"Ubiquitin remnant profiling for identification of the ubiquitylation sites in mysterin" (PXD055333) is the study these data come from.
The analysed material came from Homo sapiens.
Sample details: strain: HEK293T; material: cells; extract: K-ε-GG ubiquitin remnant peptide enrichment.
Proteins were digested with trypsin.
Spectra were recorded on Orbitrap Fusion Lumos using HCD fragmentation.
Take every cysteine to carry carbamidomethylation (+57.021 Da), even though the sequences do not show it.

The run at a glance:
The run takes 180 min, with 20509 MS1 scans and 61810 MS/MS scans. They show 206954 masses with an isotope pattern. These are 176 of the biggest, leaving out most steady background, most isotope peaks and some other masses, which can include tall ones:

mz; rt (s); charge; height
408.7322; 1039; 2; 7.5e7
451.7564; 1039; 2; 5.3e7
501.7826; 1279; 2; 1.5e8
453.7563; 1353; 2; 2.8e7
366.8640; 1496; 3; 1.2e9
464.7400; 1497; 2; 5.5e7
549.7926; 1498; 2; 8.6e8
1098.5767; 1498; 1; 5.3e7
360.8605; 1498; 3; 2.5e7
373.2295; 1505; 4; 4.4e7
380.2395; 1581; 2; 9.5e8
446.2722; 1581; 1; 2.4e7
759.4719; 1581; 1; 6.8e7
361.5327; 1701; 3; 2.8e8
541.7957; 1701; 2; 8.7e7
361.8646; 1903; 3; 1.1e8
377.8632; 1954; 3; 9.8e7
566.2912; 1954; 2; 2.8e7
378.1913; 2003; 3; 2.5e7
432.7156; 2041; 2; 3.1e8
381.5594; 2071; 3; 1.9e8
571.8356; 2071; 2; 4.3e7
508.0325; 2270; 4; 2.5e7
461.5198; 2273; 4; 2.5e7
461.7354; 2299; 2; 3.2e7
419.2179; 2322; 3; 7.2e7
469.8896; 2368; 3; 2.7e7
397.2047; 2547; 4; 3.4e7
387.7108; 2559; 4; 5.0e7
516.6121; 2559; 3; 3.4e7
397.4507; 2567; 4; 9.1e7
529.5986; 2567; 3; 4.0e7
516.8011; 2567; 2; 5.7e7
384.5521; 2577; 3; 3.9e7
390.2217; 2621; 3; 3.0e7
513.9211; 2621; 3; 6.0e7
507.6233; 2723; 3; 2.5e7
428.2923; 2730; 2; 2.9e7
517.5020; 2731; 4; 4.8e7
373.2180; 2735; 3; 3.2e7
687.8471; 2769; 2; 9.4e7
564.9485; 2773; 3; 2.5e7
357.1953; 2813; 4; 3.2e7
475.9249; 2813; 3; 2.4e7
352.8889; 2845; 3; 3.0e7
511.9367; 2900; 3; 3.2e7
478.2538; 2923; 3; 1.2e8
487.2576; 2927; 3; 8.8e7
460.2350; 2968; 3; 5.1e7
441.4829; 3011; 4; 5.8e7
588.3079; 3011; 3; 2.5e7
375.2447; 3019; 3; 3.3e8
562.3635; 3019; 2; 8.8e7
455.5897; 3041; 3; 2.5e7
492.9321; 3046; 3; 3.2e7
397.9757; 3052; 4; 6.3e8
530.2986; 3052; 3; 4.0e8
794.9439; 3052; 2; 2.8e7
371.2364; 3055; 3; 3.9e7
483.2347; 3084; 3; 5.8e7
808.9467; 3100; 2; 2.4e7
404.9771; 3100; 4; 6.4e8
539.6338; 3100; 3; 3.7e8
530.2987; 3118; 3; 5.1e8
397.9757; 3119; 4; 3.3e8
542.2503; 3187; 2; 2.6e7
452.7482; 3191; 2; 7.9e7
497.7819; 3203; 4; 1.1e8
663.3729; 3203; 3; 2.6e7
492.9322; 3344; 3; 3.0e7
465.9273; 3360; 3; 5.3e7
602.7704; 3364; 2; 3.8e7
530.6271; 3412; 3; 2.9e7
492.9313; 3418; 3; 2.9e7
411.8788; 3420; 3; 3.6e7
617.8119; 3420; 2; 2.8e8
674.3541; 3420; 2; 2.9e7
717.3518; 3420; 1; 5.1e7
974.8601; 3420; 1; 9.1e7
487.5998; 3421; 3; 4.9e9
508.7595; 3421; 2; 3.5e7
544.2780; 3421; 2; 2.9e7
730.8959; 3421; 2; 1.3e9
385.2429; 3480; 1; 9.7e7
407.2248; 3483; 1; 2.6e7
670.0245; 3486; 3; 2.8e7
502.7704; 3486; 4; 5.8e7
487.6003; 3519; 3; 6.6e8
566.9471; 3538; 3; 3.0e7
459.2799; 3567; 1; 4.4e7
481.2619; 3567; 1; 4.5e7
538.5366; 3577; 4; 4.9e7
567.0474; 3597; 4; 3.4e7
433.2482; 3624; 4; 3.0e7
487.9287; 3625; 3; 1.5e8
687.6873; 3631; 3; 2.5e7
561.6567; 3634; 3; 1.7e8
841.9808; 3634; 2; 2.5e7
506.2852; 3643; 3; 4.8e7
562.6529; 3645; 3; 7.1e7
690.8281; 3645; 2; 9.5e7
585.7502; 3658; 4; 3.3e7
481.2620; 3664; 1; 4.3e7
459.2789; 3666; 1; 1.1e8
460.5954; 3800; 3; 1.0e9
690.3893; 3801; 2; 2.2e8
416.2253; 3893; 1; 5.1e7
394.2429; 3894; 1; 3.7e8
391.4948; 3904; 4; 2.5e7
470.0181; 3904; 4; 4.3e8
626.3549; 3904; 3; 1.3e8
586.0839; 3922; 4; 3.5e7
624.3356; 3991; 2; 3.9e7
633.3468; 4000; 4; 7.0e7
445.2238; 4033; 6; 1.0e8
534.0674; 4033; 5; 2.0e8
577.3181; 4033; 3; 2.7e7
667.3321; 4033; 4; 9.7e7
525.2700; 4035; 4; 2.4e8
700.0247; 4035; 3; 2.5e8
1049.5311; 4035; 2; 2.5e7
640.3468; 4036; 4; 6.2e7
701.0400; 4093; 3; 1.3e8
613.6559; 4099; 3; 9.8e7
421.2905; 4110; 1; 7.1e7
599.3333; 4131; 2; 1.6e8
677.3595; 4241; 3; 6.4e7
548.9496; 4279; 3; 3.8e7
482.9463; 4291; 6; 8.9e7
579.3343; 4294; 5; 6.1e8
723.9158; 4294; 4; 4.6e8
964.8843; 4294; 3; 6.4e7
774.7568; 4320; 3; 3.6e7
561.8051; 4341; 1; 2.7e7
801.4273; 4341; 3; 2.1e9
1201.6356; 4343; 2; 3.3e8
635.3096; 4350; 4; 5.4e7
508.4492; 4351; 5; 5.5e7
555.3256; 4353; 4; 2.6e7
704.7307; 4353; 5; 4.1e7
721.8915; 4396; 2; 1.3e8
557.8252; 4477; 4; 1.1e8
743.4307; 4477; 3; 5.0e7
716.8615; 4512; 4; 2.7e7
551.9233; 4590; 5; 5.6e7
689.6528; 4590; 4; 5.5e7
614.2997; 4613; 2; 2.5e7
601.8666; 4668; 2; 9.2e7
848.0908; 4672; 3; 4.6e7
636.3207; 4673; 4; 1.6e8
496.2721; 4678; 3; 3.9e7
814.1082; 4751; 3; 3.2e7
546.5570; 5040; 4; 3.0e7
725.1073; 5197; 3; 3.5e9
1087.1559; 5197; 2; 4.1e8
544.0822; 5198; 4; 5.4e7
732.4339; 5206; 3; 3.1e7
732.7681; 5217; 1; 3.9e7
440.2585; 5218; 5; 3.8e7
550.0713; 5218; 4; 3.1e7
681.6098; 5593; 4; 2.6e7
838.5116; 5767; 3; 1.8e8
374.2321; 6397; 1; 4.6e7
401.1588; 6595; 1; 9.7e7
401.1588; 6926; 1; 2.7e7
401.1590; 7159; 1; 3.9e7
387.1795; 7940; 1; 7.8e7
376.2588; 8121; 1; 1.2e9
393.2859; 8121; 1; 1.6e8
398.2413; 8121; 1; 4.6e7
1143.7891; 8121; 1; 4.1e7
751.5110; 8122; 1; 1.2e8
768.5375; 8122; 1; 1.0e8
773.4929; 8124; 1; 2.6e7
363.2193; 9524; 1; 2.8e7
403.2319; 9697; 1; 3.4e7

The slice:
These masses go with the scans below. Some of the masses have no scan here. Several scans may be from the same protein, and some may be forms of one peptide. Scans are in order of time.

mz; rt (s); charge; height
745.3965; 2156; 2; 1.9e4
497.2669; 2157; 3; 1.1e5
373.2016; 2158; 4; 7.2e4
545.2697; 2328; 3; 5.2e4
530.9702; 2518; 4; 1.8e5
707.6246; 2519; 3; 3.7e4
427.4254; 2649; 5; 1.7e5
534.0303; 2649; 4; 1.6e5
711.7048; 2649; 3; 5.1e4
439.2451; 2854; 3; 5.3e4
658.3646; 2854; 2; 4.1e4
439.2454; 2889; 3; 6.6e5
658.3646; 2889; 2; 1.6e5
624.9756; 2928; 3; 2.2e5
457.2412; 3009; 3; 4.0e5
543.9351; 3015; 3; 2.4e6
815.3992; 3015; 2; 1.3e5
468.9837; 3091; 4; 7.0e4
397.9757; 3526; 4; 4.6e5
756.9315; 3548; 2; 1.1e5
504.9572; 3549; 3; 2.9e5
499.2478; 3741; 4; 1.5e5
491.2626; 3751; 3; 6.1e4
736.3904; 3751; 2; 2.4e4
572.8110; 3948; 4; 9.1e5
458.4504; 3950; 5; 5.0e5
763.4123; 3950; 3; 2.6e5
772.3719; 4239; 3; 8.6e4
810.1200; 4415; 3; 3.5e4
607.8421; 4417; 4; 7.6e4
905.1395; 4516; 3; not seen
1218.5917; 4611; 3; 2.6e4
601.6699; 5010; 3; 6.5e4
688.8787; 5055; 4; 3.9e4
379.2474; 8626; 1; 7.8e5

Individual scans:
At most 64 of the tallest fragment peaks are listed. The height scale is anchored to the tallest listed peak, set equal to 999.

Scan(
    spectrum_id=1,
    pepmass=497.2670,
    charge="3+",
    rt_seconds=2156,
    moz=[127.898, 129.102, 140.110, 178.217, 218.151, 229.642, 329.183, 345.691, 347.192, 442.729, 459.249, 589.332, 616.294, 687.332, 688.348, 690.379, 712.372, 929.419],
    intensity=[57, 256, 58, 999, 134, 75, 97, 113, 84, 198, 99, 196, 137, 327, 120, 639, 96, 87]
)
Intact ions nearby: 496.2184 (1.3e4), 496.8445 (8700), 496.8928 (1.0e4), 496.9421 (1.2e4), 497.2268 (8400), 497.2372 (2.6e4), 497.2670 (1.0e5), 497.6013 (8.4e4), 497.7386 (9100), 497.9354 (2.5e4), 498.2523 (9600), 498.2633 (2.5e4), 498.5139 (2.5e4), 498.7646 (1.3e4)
Labelled peaks: 218.151 [y2 +AK]; 347.192 [y3 +E]; 589.332 [y4 +K(gg)]; 690.379 [y5 +T]; 345.691 [y5^2+]; 329.183 [b3 +AKE]; 616.294 [b6 +TAD]; 687.332 [b7 +A]; 129.102 [y1-18]
Proposed peptide: AKETADAITK(gg)EAK - 0.99
From: Receptor expression-enhancing protein 5 (REEP5, Q00765)

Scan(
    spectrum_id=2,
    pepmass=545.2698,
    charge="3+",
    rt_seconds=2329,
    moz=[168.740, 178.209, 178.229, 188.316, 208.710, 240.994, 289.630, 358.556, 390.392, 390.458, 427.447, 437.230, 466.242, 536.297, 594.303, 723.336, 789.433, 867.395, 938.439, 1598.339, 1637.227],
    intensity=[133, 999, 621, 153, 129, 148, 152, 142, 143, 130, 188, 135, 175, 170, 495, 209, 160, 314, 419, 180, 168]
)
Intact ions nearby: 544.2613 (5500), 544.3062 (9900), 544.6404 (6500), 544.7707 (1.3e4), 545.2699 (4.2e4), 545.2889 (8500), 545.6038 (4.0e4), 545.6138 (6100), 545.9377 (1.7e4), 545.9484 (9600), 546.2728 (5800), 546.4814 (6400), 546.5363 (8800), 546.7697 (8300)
Labelled peaks: 466.242 [y3 +QYR]; 594.303 [y5 +GA]; 723.336 [y6 +E]; 867.395 [y8 +GS]; 938.439 [y9 +A]
Proposed peptide: EK(gg)QPVAGSEGAQYR - 0.90
From: Testin (TES, Q9UGI8)

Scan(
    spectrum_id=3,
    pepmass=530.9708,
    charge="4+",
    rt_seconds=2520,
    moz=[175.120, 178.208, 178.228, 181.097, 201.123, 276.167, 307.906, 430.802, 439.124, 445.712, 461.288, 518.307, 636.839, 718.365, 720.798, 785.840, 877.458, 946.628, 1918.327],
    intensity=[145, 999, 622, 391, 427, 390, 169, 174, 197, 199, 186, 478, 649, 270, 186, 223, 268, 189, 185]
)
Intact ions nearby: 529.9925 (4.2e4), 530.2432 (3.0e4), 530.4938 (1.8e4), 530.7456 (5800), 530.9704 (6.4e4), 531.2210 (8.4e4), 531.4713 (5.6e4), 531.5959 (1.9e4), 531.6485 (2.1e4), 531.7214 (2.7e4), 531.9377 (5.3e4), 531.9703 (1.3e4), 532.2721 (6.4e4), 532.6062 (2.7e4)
Labelled peaks: 175.120 [y1 +R]; 276.167 [y2 +T]; 518.307 [y3 +K(gg)]; 720.798 [y10^2+]; 439.124 [b3 +YCD]
Proposed peptide: YCDLECSHTCNYK(gg)TR - 0.90
From: Mitogen-activated protein kinase 6 (MAPK6, Q16659)

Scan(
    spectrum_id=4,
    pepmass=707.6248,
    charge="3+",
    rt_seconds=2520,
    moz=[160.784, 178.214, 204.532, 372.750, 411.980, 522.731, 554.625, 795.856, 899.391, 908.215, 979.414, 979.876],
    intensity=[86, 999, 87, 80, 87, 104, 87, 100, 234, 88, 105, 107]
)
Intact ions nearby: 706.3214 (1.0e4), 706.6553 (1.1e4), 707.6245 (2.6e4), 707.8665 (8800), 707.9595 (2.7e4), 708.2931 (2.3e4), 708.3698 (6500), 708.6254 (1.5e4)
Labelled peaks: 899.391 [y13^2+]; 979.414 [y14^2+ +C]
Proposed peptide: YCDLECSHTCNYK(gg)TR - 0.60; other - 0.40
From: Mitogen-activated protein kinase 6 (MAPK6, Q16659), if the peptide is right

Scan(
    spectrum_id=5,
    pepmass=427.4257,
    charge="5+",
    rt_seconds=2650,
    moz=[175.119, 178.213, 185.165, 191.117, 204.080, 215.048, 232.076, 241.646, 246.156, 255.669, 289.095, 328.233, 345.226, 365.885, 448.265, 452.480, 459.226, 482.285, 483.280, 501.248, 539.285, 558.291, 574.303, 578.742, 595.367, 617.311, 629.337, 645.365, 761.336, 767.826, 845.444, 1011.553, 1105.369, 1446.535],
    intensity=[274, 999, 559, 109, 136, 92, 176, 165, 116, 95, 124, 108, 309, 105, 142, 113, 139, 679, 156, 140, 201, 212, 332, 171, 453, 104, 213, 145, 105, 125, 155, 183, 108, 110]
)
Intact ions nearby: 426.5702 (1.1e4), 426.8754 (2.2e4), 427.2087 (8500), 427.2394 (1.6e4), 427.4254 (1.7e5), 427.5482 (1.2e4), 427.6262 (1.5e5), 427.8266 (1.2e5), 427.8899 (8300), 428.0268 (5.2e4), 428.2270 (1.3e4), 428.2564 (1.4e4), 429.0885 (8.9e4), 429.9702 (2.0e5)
Labelled peaks: 175.119 [y1 +R]; 246.156 [y2 +A]; 345.226 [y3 +V]; 482.285 [y4 +H]; 241.646 [y4^2+]; 595.367 [y5 +L]; 448.265 [y8^2+ +SNV]; 574.303 [y10^2+ +HD]; 845.444 [y14^2+]; 617.311 [y15^3+ +C]; 185.165 [a2]; 204.080 [AC-28 internal]; 232.076 [AC internal]; 289.095 [CQ internal]
Proposed peptide: VIACQK(gg)TAHDSNVLHVAR - 0.99
From: WD repeat-containing protein 41 (WDR41, Q9HAD4)

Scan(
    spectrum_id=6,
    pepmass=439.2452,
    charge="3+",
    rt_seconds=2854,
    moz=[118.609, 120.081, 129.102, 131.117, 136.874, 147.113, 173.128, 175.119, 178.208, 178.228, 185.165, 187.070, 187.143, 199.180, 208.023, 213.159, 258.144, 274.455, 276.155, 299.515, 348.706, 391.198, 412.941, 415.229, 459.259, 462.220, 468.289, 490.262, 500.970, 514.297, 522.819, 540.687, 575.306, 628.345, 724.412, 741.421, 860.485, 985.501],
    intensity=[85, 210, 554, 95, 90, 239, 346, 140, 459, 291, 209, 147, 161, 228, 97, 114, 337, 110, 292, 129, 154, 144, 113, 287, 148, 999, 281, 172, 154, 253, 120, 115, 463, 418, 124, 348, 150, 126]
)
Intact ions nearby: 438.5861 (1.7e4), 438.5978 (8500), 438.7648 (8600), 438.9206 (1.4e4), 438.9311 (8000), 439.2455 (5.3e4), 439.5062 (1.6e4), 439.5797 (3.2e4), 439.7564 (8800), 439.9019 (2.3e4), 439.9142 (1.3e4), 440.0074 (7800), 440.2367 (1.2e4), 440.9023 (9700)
Labelled peaks: 147.113 [y1 +K]; 276.155 [y2 +E]; 462.220 [y4 +GE]; 575.306 [y5 +L]; 415.229 [b3 +K(gg)AT]; 514.297 [b4 +V]; 628.345 [b5 +N]; 741.421 [b6 +L]; 129.102 [y1-18]; 258.144 [y2-18]; 187.070 [GE internal]
Proposed peptide: K(gg)ATVNLLGEEK - 0.99
From: Receptor expression-enhancing protein 5 (REEP5, Q00765)

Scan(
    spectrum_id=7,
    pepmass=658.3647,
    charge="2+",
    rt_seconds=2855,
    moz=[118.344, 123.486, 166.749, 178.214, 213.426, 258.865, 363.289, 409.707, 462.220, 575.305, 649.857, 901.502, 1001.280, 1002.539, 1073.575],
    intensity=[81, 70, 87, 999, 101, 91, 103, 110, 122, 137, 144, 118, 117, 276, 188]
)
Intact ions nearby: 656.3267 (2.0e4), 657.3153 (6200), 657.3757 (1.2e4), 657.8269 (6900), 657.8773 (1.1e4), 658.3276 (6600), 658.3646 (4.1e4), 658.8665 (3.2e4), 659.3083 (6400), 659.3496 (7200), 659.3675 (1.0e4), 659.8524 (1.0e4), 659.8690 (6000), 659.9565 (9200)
Labelled peaks: 462.220 [y4]; 575.305 [y5 +L]; 901.502 [y8 +VNL]; 1002.539 [y9 +T]; 1073.575 [y10 +A]; 649.857 [prec-17^2+]
Proposed peptide: K(gg)ATVNLLGEEK - 0.99
From: Receptor expression-enhancing protein 5 (REEP5, Q00765)

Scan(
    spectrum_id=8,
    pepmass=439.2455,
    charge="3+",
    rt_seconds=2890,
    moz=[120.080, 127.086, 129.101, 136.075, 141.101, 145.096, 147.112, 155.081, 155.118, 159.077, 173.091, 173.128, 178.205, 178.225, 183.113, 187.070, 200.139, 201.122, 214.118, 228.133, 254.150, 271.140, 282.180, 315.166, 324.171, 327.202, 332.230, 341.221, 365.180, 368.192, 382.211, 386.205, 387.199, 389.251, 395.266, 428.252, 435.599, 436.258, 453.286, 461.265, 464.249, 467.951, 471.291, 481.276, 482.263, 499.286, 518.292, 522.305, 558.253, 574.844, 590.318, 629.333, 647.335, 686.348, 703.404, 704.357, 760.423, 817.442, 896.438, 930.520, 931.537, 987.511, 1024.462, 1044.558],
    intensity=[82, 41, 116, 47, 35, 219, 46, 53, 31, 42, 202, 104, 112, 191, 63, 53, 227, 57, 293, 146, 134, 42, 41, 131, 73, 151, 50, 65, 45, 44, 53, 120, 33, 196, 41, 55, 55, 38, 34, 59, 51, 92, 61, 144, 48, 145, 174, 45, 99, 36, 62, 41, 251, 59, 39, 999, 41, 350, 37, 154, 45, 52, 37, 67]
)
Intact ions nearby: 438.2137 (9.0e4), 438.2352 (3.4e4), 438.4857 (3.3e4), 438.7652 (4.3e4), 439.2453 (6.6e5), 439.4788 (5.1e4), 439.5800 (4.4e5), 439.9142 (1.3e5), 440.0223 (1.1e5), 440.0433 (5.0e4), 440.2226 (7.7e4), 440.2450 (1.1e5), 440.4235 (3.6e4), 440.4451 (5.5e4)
Labelled peaks: 147.112 [y1 +K]; 389.251 [y2 +K(gg)]; 518.292 [y3 +E]; 647.335 [y4 +E]; 324.171 [y4^2+]; 704.357 [y5 +G]; 817.442 [y6 +L]; 930.520 [y7 +L]; 1044.558 [y8 +N]; 173.091 [b2 +AT]; 386.205 [b4 +VN]; 499.286 [b5 +L]; 129.101 [y1-18]; 629.333 [y4-18]; 315.166 [y4-18^2+]; 686.348 [y5-18]; 155.081 [b2-18]; 254.150 [b3-18]; 368.192 [b4-18]; 481.276 [b5-18]; 482.263 [b5-17]; 145.096 [a2]; 471.291 [a5]; 159.077 [GE-28 internal]; 173.128 [TV-28 internal]; 183.113 [TV-18 internal]; 187.070 [GE internal]; 200.139 [NL-28 internal]; 201.122 [TV internal]; 214.118 [VN internal]; 228.133 [NL internal]; 327.202 [VNL internal]; 428.252 [TVNL internal]; 558.253 [GEEK(gg) internal]
Proposed peptide: ATVNLLGEEK(gg)K - 0.99
From: Receptor expression-enhancing protein 5 (REEP5, Q00765)

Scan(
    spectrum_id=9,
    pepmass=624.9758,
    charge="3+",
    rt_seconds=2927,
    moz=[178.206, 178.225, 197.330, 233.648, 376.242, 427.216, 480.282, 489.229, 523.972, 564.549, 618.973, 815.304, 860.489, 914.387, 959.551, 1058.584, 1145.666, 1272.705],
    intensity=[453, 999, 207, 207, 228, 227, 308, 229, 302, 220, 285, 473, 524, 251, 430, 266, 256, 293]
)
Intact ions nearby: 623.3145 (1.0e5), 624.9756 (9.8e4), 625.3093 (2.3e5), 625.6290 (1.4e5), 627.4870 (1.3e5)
Labelled peaks: 860.489 [y6]; 959.551 [y7 +V]; 480.282 [y7^2+]; 1145.666 [y9 +SV]; 815.304 [b7]; 618.973 [prec-18^3+]
Proposed peptide: HESQMDSVVK(gg)DLKDK - 0.45; HESQMDSVVKDLK(gg)DK - 0.40; other - 0.15
Positional isomers that this scan does not fully resolve.
From: Receptor expression-enhancing protein 5 (REEP5, Q00765)

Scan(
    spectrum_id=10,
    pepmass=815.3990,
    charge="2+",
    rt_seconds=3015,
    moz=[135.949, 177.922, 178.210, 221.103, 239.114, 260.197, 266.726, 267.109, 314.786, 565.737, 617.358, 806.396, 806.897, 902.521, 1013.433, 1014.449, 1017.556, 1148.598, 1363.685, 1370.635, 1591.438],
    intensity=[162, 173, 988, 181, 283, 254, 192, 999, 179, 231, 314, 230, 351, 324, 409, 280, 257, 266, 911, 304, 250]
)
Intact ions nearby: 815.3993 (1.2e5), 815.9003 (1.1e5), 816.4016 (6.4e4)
Labelled peaks: 260.197 [y2 +LK]; 617.358 [y4 +K(gg)D]; 902.521 [y7 +SVV]; 1017.556 [y8 +D]; 1148.598 [y9 +M]; 1363.685 [y11 +SQ]; 267.109 [b2 +HE]; 1013.433 [b9]; 239.114 [a2]; 806.396 [prec-18^2+]; 806.897 [prec-18^2+ 13C]
Proposed peptide: HESQMDSVVK(gg)DLK - 0.95
From: Receptor expression-enhancing protein 5 (REEP5, Q00765)

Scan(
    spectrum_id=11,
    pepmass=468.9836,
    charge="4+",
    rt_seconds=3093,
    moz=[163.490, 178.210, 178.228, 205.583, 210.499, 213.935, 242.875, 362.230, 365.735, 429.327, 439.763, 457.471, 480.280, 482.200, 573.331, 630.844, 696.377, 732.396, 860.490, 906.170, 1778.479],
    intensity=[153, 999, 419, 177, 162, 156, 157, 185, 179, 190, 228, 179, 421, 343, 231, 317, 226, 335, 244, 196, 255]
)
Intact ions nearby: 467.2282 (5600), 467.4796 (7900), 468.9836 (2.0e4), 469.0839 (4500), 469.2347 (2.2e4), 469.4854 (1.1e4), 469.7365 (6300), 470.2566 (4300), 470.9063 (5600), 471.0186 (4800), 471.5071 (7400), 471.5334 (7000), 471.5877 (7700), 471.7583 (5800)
Labelled peaks: 732.396 [y5]; 860.490 [y6 +K]; 480.280 [y7^2+ +V]; 573.331 [y9^2+ +SV]; 630.844 [y10^2+ +D]; 482.200 [b4]
Proposed peptide: HESQMDSVVKDLK(gg)DK - 0.55; HESQMDSVVKDLKDK(gg) - 0.20; HESQMDSVVK(gg)DLKDK - 0.15
Positional isomers that this scan does not fully resolve.
From: Receptor expression-enhancing protein 5 (REEP5, Q00765)

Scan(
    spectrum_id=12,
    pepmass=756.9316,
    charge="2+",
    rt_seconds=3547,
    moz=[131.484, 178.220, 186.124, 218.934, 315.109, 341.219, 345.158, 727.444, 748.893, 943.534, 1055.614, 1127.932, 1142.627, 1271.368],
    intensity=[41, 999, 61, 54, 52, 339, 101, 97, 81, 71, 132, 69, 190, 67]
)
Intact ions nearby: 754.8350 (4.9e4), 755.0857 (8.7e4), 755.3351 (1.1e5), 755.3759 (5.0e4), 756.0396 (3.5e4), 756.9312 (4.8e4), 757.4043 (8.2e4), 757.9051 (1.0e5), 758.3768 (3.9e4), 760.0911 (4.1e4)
Labelled peaks: 727.444 [y6]; 1055.614 [y9 +LTN]; 345.158 [b3 +NVM]; 186.124 [a2]
Proposed peptide: NVMILTNPVAAK(gg)K - 0.85; other - 0.15
From: Testin (TES, Q9UGI8)

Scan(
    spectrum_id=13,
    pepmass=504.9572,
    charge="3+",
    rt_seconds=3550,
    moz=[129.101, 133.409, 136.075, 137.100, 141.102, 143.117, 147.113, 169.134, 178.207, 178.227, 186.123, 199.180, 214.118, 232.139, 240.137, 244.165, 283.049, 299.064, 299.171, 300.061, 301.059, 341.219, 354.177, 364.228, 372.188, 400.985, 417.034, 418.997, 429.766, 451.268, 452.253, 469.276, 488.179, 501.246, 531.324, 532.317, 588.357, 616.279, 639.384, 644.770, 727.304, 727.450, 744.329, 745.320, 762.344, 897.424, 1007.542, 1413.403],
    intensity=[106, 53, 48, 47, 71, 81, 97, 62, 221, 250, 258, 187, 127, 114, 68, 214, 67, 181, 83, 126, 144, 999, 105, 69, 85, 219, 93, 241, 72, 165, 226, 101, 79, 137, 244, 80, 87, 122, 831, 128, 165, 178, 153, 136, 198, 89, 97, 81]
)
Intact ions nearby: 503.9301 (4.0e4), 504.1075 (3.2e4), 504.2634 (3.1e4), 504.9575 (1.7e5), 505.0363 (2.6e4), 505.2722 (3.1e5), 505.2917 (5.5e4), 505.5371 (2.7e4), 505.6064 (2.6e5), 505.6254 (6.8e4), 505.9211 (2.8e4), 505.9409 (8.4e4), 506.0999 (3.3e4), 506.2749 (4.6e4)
Labelled peaks: 147.113 [y1 +K]; 531.324 [y4 +AAK(gg)]; 727.450 [y6 +PV]; 364.228 [y6^2+]; 214.118 [b2 +NV]; 129.101 [y1-18]; 186.123 [a2]
Proposed peptide: NVMILTNPVAAK(gg)K - 0.90
From: Testin (TES, Q9UGI8)

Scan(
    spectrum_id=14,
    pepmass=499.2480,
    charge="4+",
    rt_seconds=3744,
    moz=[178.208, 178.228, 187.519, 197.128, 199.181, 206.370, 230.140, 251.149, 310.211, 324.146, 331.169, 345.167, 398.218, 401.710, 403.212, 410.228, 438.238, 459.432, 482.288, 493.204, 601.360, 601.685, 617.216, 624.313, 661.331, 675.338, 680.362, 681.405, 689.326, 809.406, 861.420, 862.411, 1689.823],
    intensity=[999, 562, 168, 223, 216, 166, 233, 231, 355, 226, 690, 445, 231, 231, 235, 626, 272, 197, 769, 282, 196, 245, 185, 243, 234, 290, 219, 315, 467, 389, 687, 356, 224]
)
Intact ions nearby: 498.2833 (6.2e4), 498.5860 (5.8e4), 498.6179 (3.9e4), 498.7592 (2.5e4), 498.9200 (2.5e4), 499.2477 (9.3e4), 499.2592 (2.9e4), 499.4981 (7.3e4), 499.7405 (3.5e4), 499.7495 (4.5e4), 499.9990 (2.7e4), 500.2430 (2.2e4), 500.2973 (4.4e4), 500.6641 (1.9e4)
Labelled peaks: 438.238 [y4]; 680.362 [y5 +K(gg)]; 809.406 [y6 +E]; 398.218 [b3 +FLH]; 624.313 [b5 +PE]
Proposed peptide: FLHPEVTETMEK(gg)GFSK - 0.90
From: Ubiquitin-like protein 4A (UBL4A, P11441)

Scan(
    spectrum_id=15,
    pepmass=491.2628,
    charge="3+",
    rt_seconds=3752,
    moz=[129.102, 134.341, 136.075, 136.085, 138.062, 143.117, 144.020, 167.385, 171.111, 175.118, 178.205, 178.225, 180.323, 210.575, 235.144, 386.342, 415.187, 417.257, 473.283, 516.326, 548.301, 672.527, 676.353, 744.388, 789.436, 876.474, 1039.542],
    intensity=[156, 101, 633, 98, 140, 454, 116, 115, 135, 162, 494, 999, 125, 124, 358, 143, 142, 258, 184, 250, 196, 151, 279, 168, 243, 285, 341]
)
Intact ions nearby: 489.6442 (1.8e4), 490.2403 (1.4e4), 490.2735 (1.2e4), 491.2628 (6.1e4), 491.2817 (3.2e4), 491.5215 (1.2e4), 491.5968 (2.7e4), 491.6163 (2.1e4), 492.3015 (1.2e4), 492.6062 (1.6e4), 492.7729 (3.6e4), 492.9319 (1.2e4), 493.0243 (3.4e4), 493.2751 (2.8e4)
Labelled peaks: 175.118 [y1 +R]; 417.257 [y2 +K(gg)]; 548.301 [y3 +M]; 676.353 [y4 +Q]; 789.436 [y5 +L]; 876.474 [y6 +S]; 1039.542 [y7 +Y]; 171.111 [b2 +GL]; 143.117 [a2]; 136.075 [immonium Y]
Proposed peptide: GLYVYSLQMK(gg)R - 0.99
From: WD repeat-containing protein 41 (WDR41, Q9HAD4)

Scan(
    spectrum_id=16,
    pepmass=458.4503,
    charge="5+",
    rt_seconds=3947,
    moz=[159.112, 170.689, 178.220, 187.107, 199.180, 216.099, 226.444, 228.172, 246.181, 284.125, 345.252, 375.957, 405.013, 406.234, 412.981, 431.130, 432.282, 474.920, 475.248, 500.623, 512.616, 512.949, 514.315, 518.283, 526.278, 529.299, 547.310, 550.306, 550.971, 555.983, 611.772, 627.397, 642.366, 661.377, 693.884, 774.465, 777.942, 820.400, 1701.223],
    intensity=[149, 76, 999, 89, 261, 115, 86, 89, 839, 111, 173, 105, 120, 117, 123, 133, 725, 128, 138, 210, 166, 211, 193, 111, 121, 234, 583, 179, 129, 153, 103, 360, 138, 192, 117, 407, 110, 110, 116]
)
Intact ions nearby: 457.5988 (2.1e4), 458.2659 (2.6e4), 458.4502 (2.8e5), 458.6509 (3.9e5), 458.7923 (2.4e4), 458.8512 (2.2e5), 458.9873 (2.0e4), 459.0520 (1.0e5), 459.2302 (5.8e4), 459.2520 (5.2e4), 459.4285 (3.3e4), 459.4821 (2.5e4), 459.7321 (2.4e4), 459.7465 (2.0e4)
Labelled peaks: 246.181 [y2 +VK]; 345.252 [y3 +V]; 432.282 [y4 +S]; 547.310 [y5 +D]; 627.397 [b5]; 774.465 [b6 +F]; 228.172 [y2-18]; 529.299 [y5-18]; 199.180 [a2]; 159.112 [SV-28 internal]; 187.107 [SV internal]; 216.099 [SQ internal]; 514.315 [IRPF internal]
Proposed peptide: IIRPFFLK(gg)HESQMDSVVK - 0.90
From: Receptor expression-enhancing protein 5 (REEP5, Q00765)

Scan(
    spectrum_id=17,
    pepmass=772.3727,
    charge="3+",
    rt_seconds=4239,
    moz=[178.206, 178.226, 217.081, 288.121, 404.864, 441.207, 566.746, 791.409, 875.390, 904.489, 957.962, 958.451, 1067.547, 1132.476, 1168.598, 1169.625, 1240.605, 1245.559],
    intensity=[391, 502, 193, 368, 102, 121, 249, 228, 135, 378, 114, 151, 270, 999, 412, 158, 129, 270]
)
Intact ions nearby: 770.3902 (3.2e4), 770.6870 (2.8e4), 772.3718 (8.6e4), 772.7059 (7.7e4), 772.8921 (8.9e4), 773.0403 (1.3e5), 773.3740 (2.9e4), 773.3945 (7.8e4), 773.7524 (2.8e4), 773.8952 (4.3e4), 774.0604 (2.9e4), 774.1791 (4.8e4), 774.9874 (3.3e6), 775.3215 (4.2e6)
Labelled peaks: 875.390 [y8]; 1132.476 [y10 +PC]; 566.746 [y10^2+]; 1245.559 [y11 +L]; 957.962 [y17^2+]; 217.081 [b2 +SE]; 288.121 [b3 +A]
Proposed peptide: SEALGVGDVK(gg)LPCEMDAQGPK - 0.90
From: Testin (TES, Q9UGI8)

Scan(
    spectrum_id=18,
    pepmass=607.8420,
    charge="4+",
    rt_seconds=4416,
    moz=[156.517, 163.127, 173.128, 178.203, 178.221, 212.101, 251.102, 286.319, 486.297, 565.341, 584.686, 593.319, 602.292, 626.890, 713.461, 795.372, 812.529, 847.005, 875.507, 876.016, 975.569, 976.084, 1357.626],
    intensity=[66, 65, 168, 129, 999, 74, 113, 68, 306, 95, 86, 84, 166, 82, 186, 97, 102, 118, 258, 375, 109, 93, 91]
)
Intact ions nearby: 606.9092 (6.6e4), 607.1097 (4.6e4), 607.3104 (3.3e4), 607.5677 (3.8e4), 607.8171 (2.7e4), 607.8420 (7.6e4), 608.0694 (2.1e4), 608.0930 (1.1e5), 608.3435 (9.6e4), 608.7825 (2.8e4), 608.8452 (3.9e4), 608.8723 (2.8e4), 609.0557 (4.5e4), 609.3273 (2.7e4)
Labelled peaks: 486.297 [y4]; 713.461 [y6 +VK]; 812.529 [y7 +V]; 847.005 [y14^2+]; 875.507 [y15^2+ +G]; 975.569 [y17^2+ +SI]; 173.128 [a2]; 876.016 [y15^2+ 13C]
Proposed peptide: LSDYSIGPNSK(gg)LNLVVKPLEK - 0.90
From: Ubiquitin-like protein 4A (UBL4A, P11441)

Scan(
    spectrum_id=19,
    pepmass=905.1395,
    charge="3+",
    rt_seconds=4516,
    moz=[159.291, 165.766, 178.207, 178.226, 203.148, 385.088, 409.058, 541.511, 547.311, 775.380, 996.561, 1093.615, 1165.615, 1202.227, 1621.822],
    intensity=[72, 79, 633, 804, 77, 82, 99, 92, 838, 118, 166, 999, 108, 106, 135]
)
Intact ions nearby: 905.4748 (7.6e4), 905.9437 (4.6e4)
Labelled peaks: 996.561 [y9]; 1093.615 [y10 +P]; 547.311 [y10^2+]; 775.380 [b12^2+]
Proposed peptide: K(gg)NVSINTVTYEWAPPVQNQALAR - 0.60; other - 0.40
From: Testin (TES, Q9UGI8), if the peptide is right

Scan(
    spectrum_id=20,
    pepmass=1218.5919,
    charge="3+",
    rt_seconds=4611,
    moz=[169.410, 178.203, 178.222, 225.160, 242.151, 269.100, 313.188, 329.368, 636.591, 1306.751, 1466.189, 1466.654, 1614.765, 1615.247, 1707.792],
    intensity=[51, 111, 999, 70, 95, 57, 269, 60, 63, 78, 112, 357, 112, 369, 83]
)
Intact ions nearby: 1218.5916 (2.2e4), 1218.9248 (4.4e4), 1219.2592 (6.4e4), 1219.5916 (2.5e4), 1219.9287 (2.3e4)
Labelled peaks: 1466.189 [y25^2+]; 1614.765 [y28^2+ +PTV]; 242.151 [b2 +IQ]; 313.188 [b3 +A]
Proposed peptide: IQALPTVPVTEEHVGSGLECPVCK(gg)DDYALGER - 0.60; other - 0.40
From: E3 ubiquitin-protein ligase RNF126 (RNF126, Q9BV68), if the peptide is right

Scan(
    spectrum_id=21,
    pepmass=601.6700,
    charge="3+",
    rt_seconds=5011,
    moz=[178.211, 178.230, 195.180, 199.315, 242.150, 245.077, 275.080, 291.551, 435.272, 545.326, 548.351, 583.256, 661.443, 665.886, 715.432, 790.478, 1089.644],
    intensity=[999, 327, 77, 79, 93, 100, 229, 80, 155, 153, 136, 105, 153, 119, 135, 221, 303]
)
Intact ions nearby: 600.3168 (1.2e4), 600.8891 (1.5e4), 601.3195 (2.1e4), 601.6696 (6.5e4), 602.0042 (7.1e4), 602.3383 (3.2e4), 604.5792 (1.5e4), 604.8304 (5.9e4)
Labelled peaks: 435.272 [y3 +IFR]; 548.351 [y4 +I]; 661.443 [y5 +L]; 790.478 [y6 +E]; 1089.644 [y8 +GK(gg)]; 545.326 [y8^2+]; 665.886 [y11^2+ +AAV]; 715.432 [y12^2+ +V]; 275.080 [b2 +NC]; 242.150 [VAA internal]
Proposed peptide: NCVVAAVGK(gg)ELIIFR - 0.99
From: WD repeat-containing protein 41 (WDR41, Q9HAD4)

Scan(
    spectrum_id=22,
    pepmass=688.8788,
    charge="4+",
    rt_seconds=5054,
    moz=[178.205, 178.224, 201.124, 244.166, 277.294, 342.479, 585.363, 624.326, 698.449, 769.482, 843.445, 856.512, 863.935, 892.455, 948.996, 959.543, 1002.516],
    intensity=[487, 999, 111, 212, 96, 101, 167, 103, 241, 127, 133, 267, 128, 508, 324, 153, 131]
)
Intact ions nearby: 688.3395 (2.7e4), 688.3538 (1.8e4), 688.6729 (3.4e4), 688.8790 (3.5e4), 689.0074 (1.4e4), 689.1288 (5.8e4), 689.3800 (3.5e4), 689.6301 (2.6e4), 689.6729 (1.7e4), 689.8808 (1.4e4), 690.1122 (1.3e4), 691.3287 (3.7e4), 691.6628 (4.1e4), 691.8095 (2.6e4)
Labelled peaks: 244.166 [y2 +PK]; 585.363 [y5 +VEI]; 698.449 [y6 +L]; 769.482 [y7 +A]; 856.512 [y8 +S]; 863.935 [b14^2+]; 892.455 [b15^2+ +G]; 948.996 [b16^2+ +I]; 201.124 [LS internal]
Proposed peptide: KLDLLCK(gg)TSHLSDTGISALVEIPK - 0.55; K(gg)LDLLCKTSHLSDTGISALVEIPK - 0.30
Positional isomers that this scan does not fully resolve.
From: WD repeat-containing protein 41 (WDR41, Q9HAD4)

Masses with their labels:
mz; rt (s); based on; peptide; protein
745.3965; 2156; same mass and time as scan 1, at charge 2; AKETADAITK(gg)EAK; REEP5
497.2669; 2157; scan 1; AKETADAITK(gg)EAK; REEP5
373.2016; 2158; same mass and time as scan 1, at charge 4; AKETADAITK(gg)EAK; REEP5
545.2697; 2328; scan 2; EK(gg)QPVAGSEGAQYR; TES
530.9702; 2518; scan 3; YCDLECSHTCNYK(gg)TR; MAPK6
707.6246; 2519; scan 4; YCDLECSHTCNYK(gg)TR (uncertain); MAPK6, if the peptide is right
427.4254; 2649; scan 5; VIACQK(gg)TAHDSNVLHVAR; WDR41
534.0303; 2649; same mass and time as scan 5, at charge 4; VIACQK(gg)TAHDSNVLHVAR; WDR41
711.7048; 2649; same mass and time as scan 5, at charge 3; VIACQK(gg)TAHDSNVLHVAR; WDR41
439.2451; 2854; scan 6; K(gg)ATVNLLGEEK; REEP5
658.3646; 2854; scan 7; K(gg)ATVNLLGEEK; REEP5
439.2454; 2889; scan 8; ATVNLLGEEK(gg)K; REEP5
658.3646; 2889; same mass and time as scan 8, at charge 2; ATVNLLGEEK(gg)K; REEP5
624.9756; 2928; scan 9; HESQMDSVVK(gg)DLKDK (site uncertain); REEP5
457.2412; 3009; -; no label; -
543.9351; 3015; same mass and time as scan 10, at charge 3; HESQMDSVVK(gg)DLK; REEP5
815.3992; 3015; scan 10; HESQMDSVVK(gg)DLK; REEP5
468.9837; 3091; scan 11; HESQMDSVVKDLK(gg)DK (site uncertain); REEP5
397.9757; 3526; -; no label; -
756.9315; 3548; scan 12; NVMILTNPVAAK(gg)K; TES
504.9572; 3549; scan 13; NVMILTNPVAAK(gg)K; TES
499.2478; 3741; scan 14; FLHPEVTETMEK(gg)GFSK; UBL4A
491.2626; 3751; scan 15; GLYVYSLQMK(gg)R; WDR41
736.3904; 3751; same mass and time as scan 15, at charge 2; GLYVYSLQMK(gg)R; WDR41
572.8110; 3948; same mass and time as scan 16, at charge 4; IIRPFFLK(gg)HESQMDSVVK; REEP5
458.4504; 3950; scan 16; IIRPFFLK(gg)HESQMDSVVK; REEP5
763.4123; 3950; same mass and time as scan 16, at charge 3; IIRPFFLK(gg)HESQMDSVVK; REEP5
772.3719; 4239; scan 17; SEALGVGDVK(gg)LPCEMDAQGPK; TES
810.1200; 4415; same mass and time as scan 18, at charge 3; LSDYSIGPNSK(gg)LNLVVKPLEK; UBL4A
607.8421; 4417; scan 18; LSDYSIGPNSK(gg)LNLVVKPLEK; UBL4A
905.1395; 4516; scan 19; K(gg)NVSINTVTYEWAPPVQNQALAR (uncertain); TES, if the peptide is right
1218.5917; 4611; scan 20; IQALPTVPVTEEHVGSGLECPVCK(gg)DDYALGER (uncertain); RNF126, if the peptide is right
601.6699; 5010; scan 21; NCVVAAVGK(gg)ELIIFR; WDR41
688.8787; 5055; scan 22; KLDLLCK(gg)TSHLSDTGISALVEIPK (site uncertain); WDR41
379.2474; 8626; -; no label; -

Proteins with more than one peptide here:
- Scans 1, 6, 7, 8, 9, 10, 11 and 16: 6 peptides of Receptor expression-enhancing protein 5 (REEP5, Q00765). These scans cover residues 140-187 of its 189 residues.
- Scans 2, 12, 13 and 17: 3 peptides of Testin (TES, Q9UGI8). These scans cover residues 90-102, 133-146 and 184-204 of its 421 residues. Scan 19 may belong here too.
- Scans 5, 15, 21 and 22: 4 peptides of WD repeat-containing protein 41 (WDR41, Q9HAD4). These scans cover residues 161-199 and 303-331 of its 459 residues.
- Scans 14 and 18: 2 peptides of Ubiquitin-like protein 4A (UBL4A, P11441). These scans cover residues 56-76 and 142-157 of its 157 residues.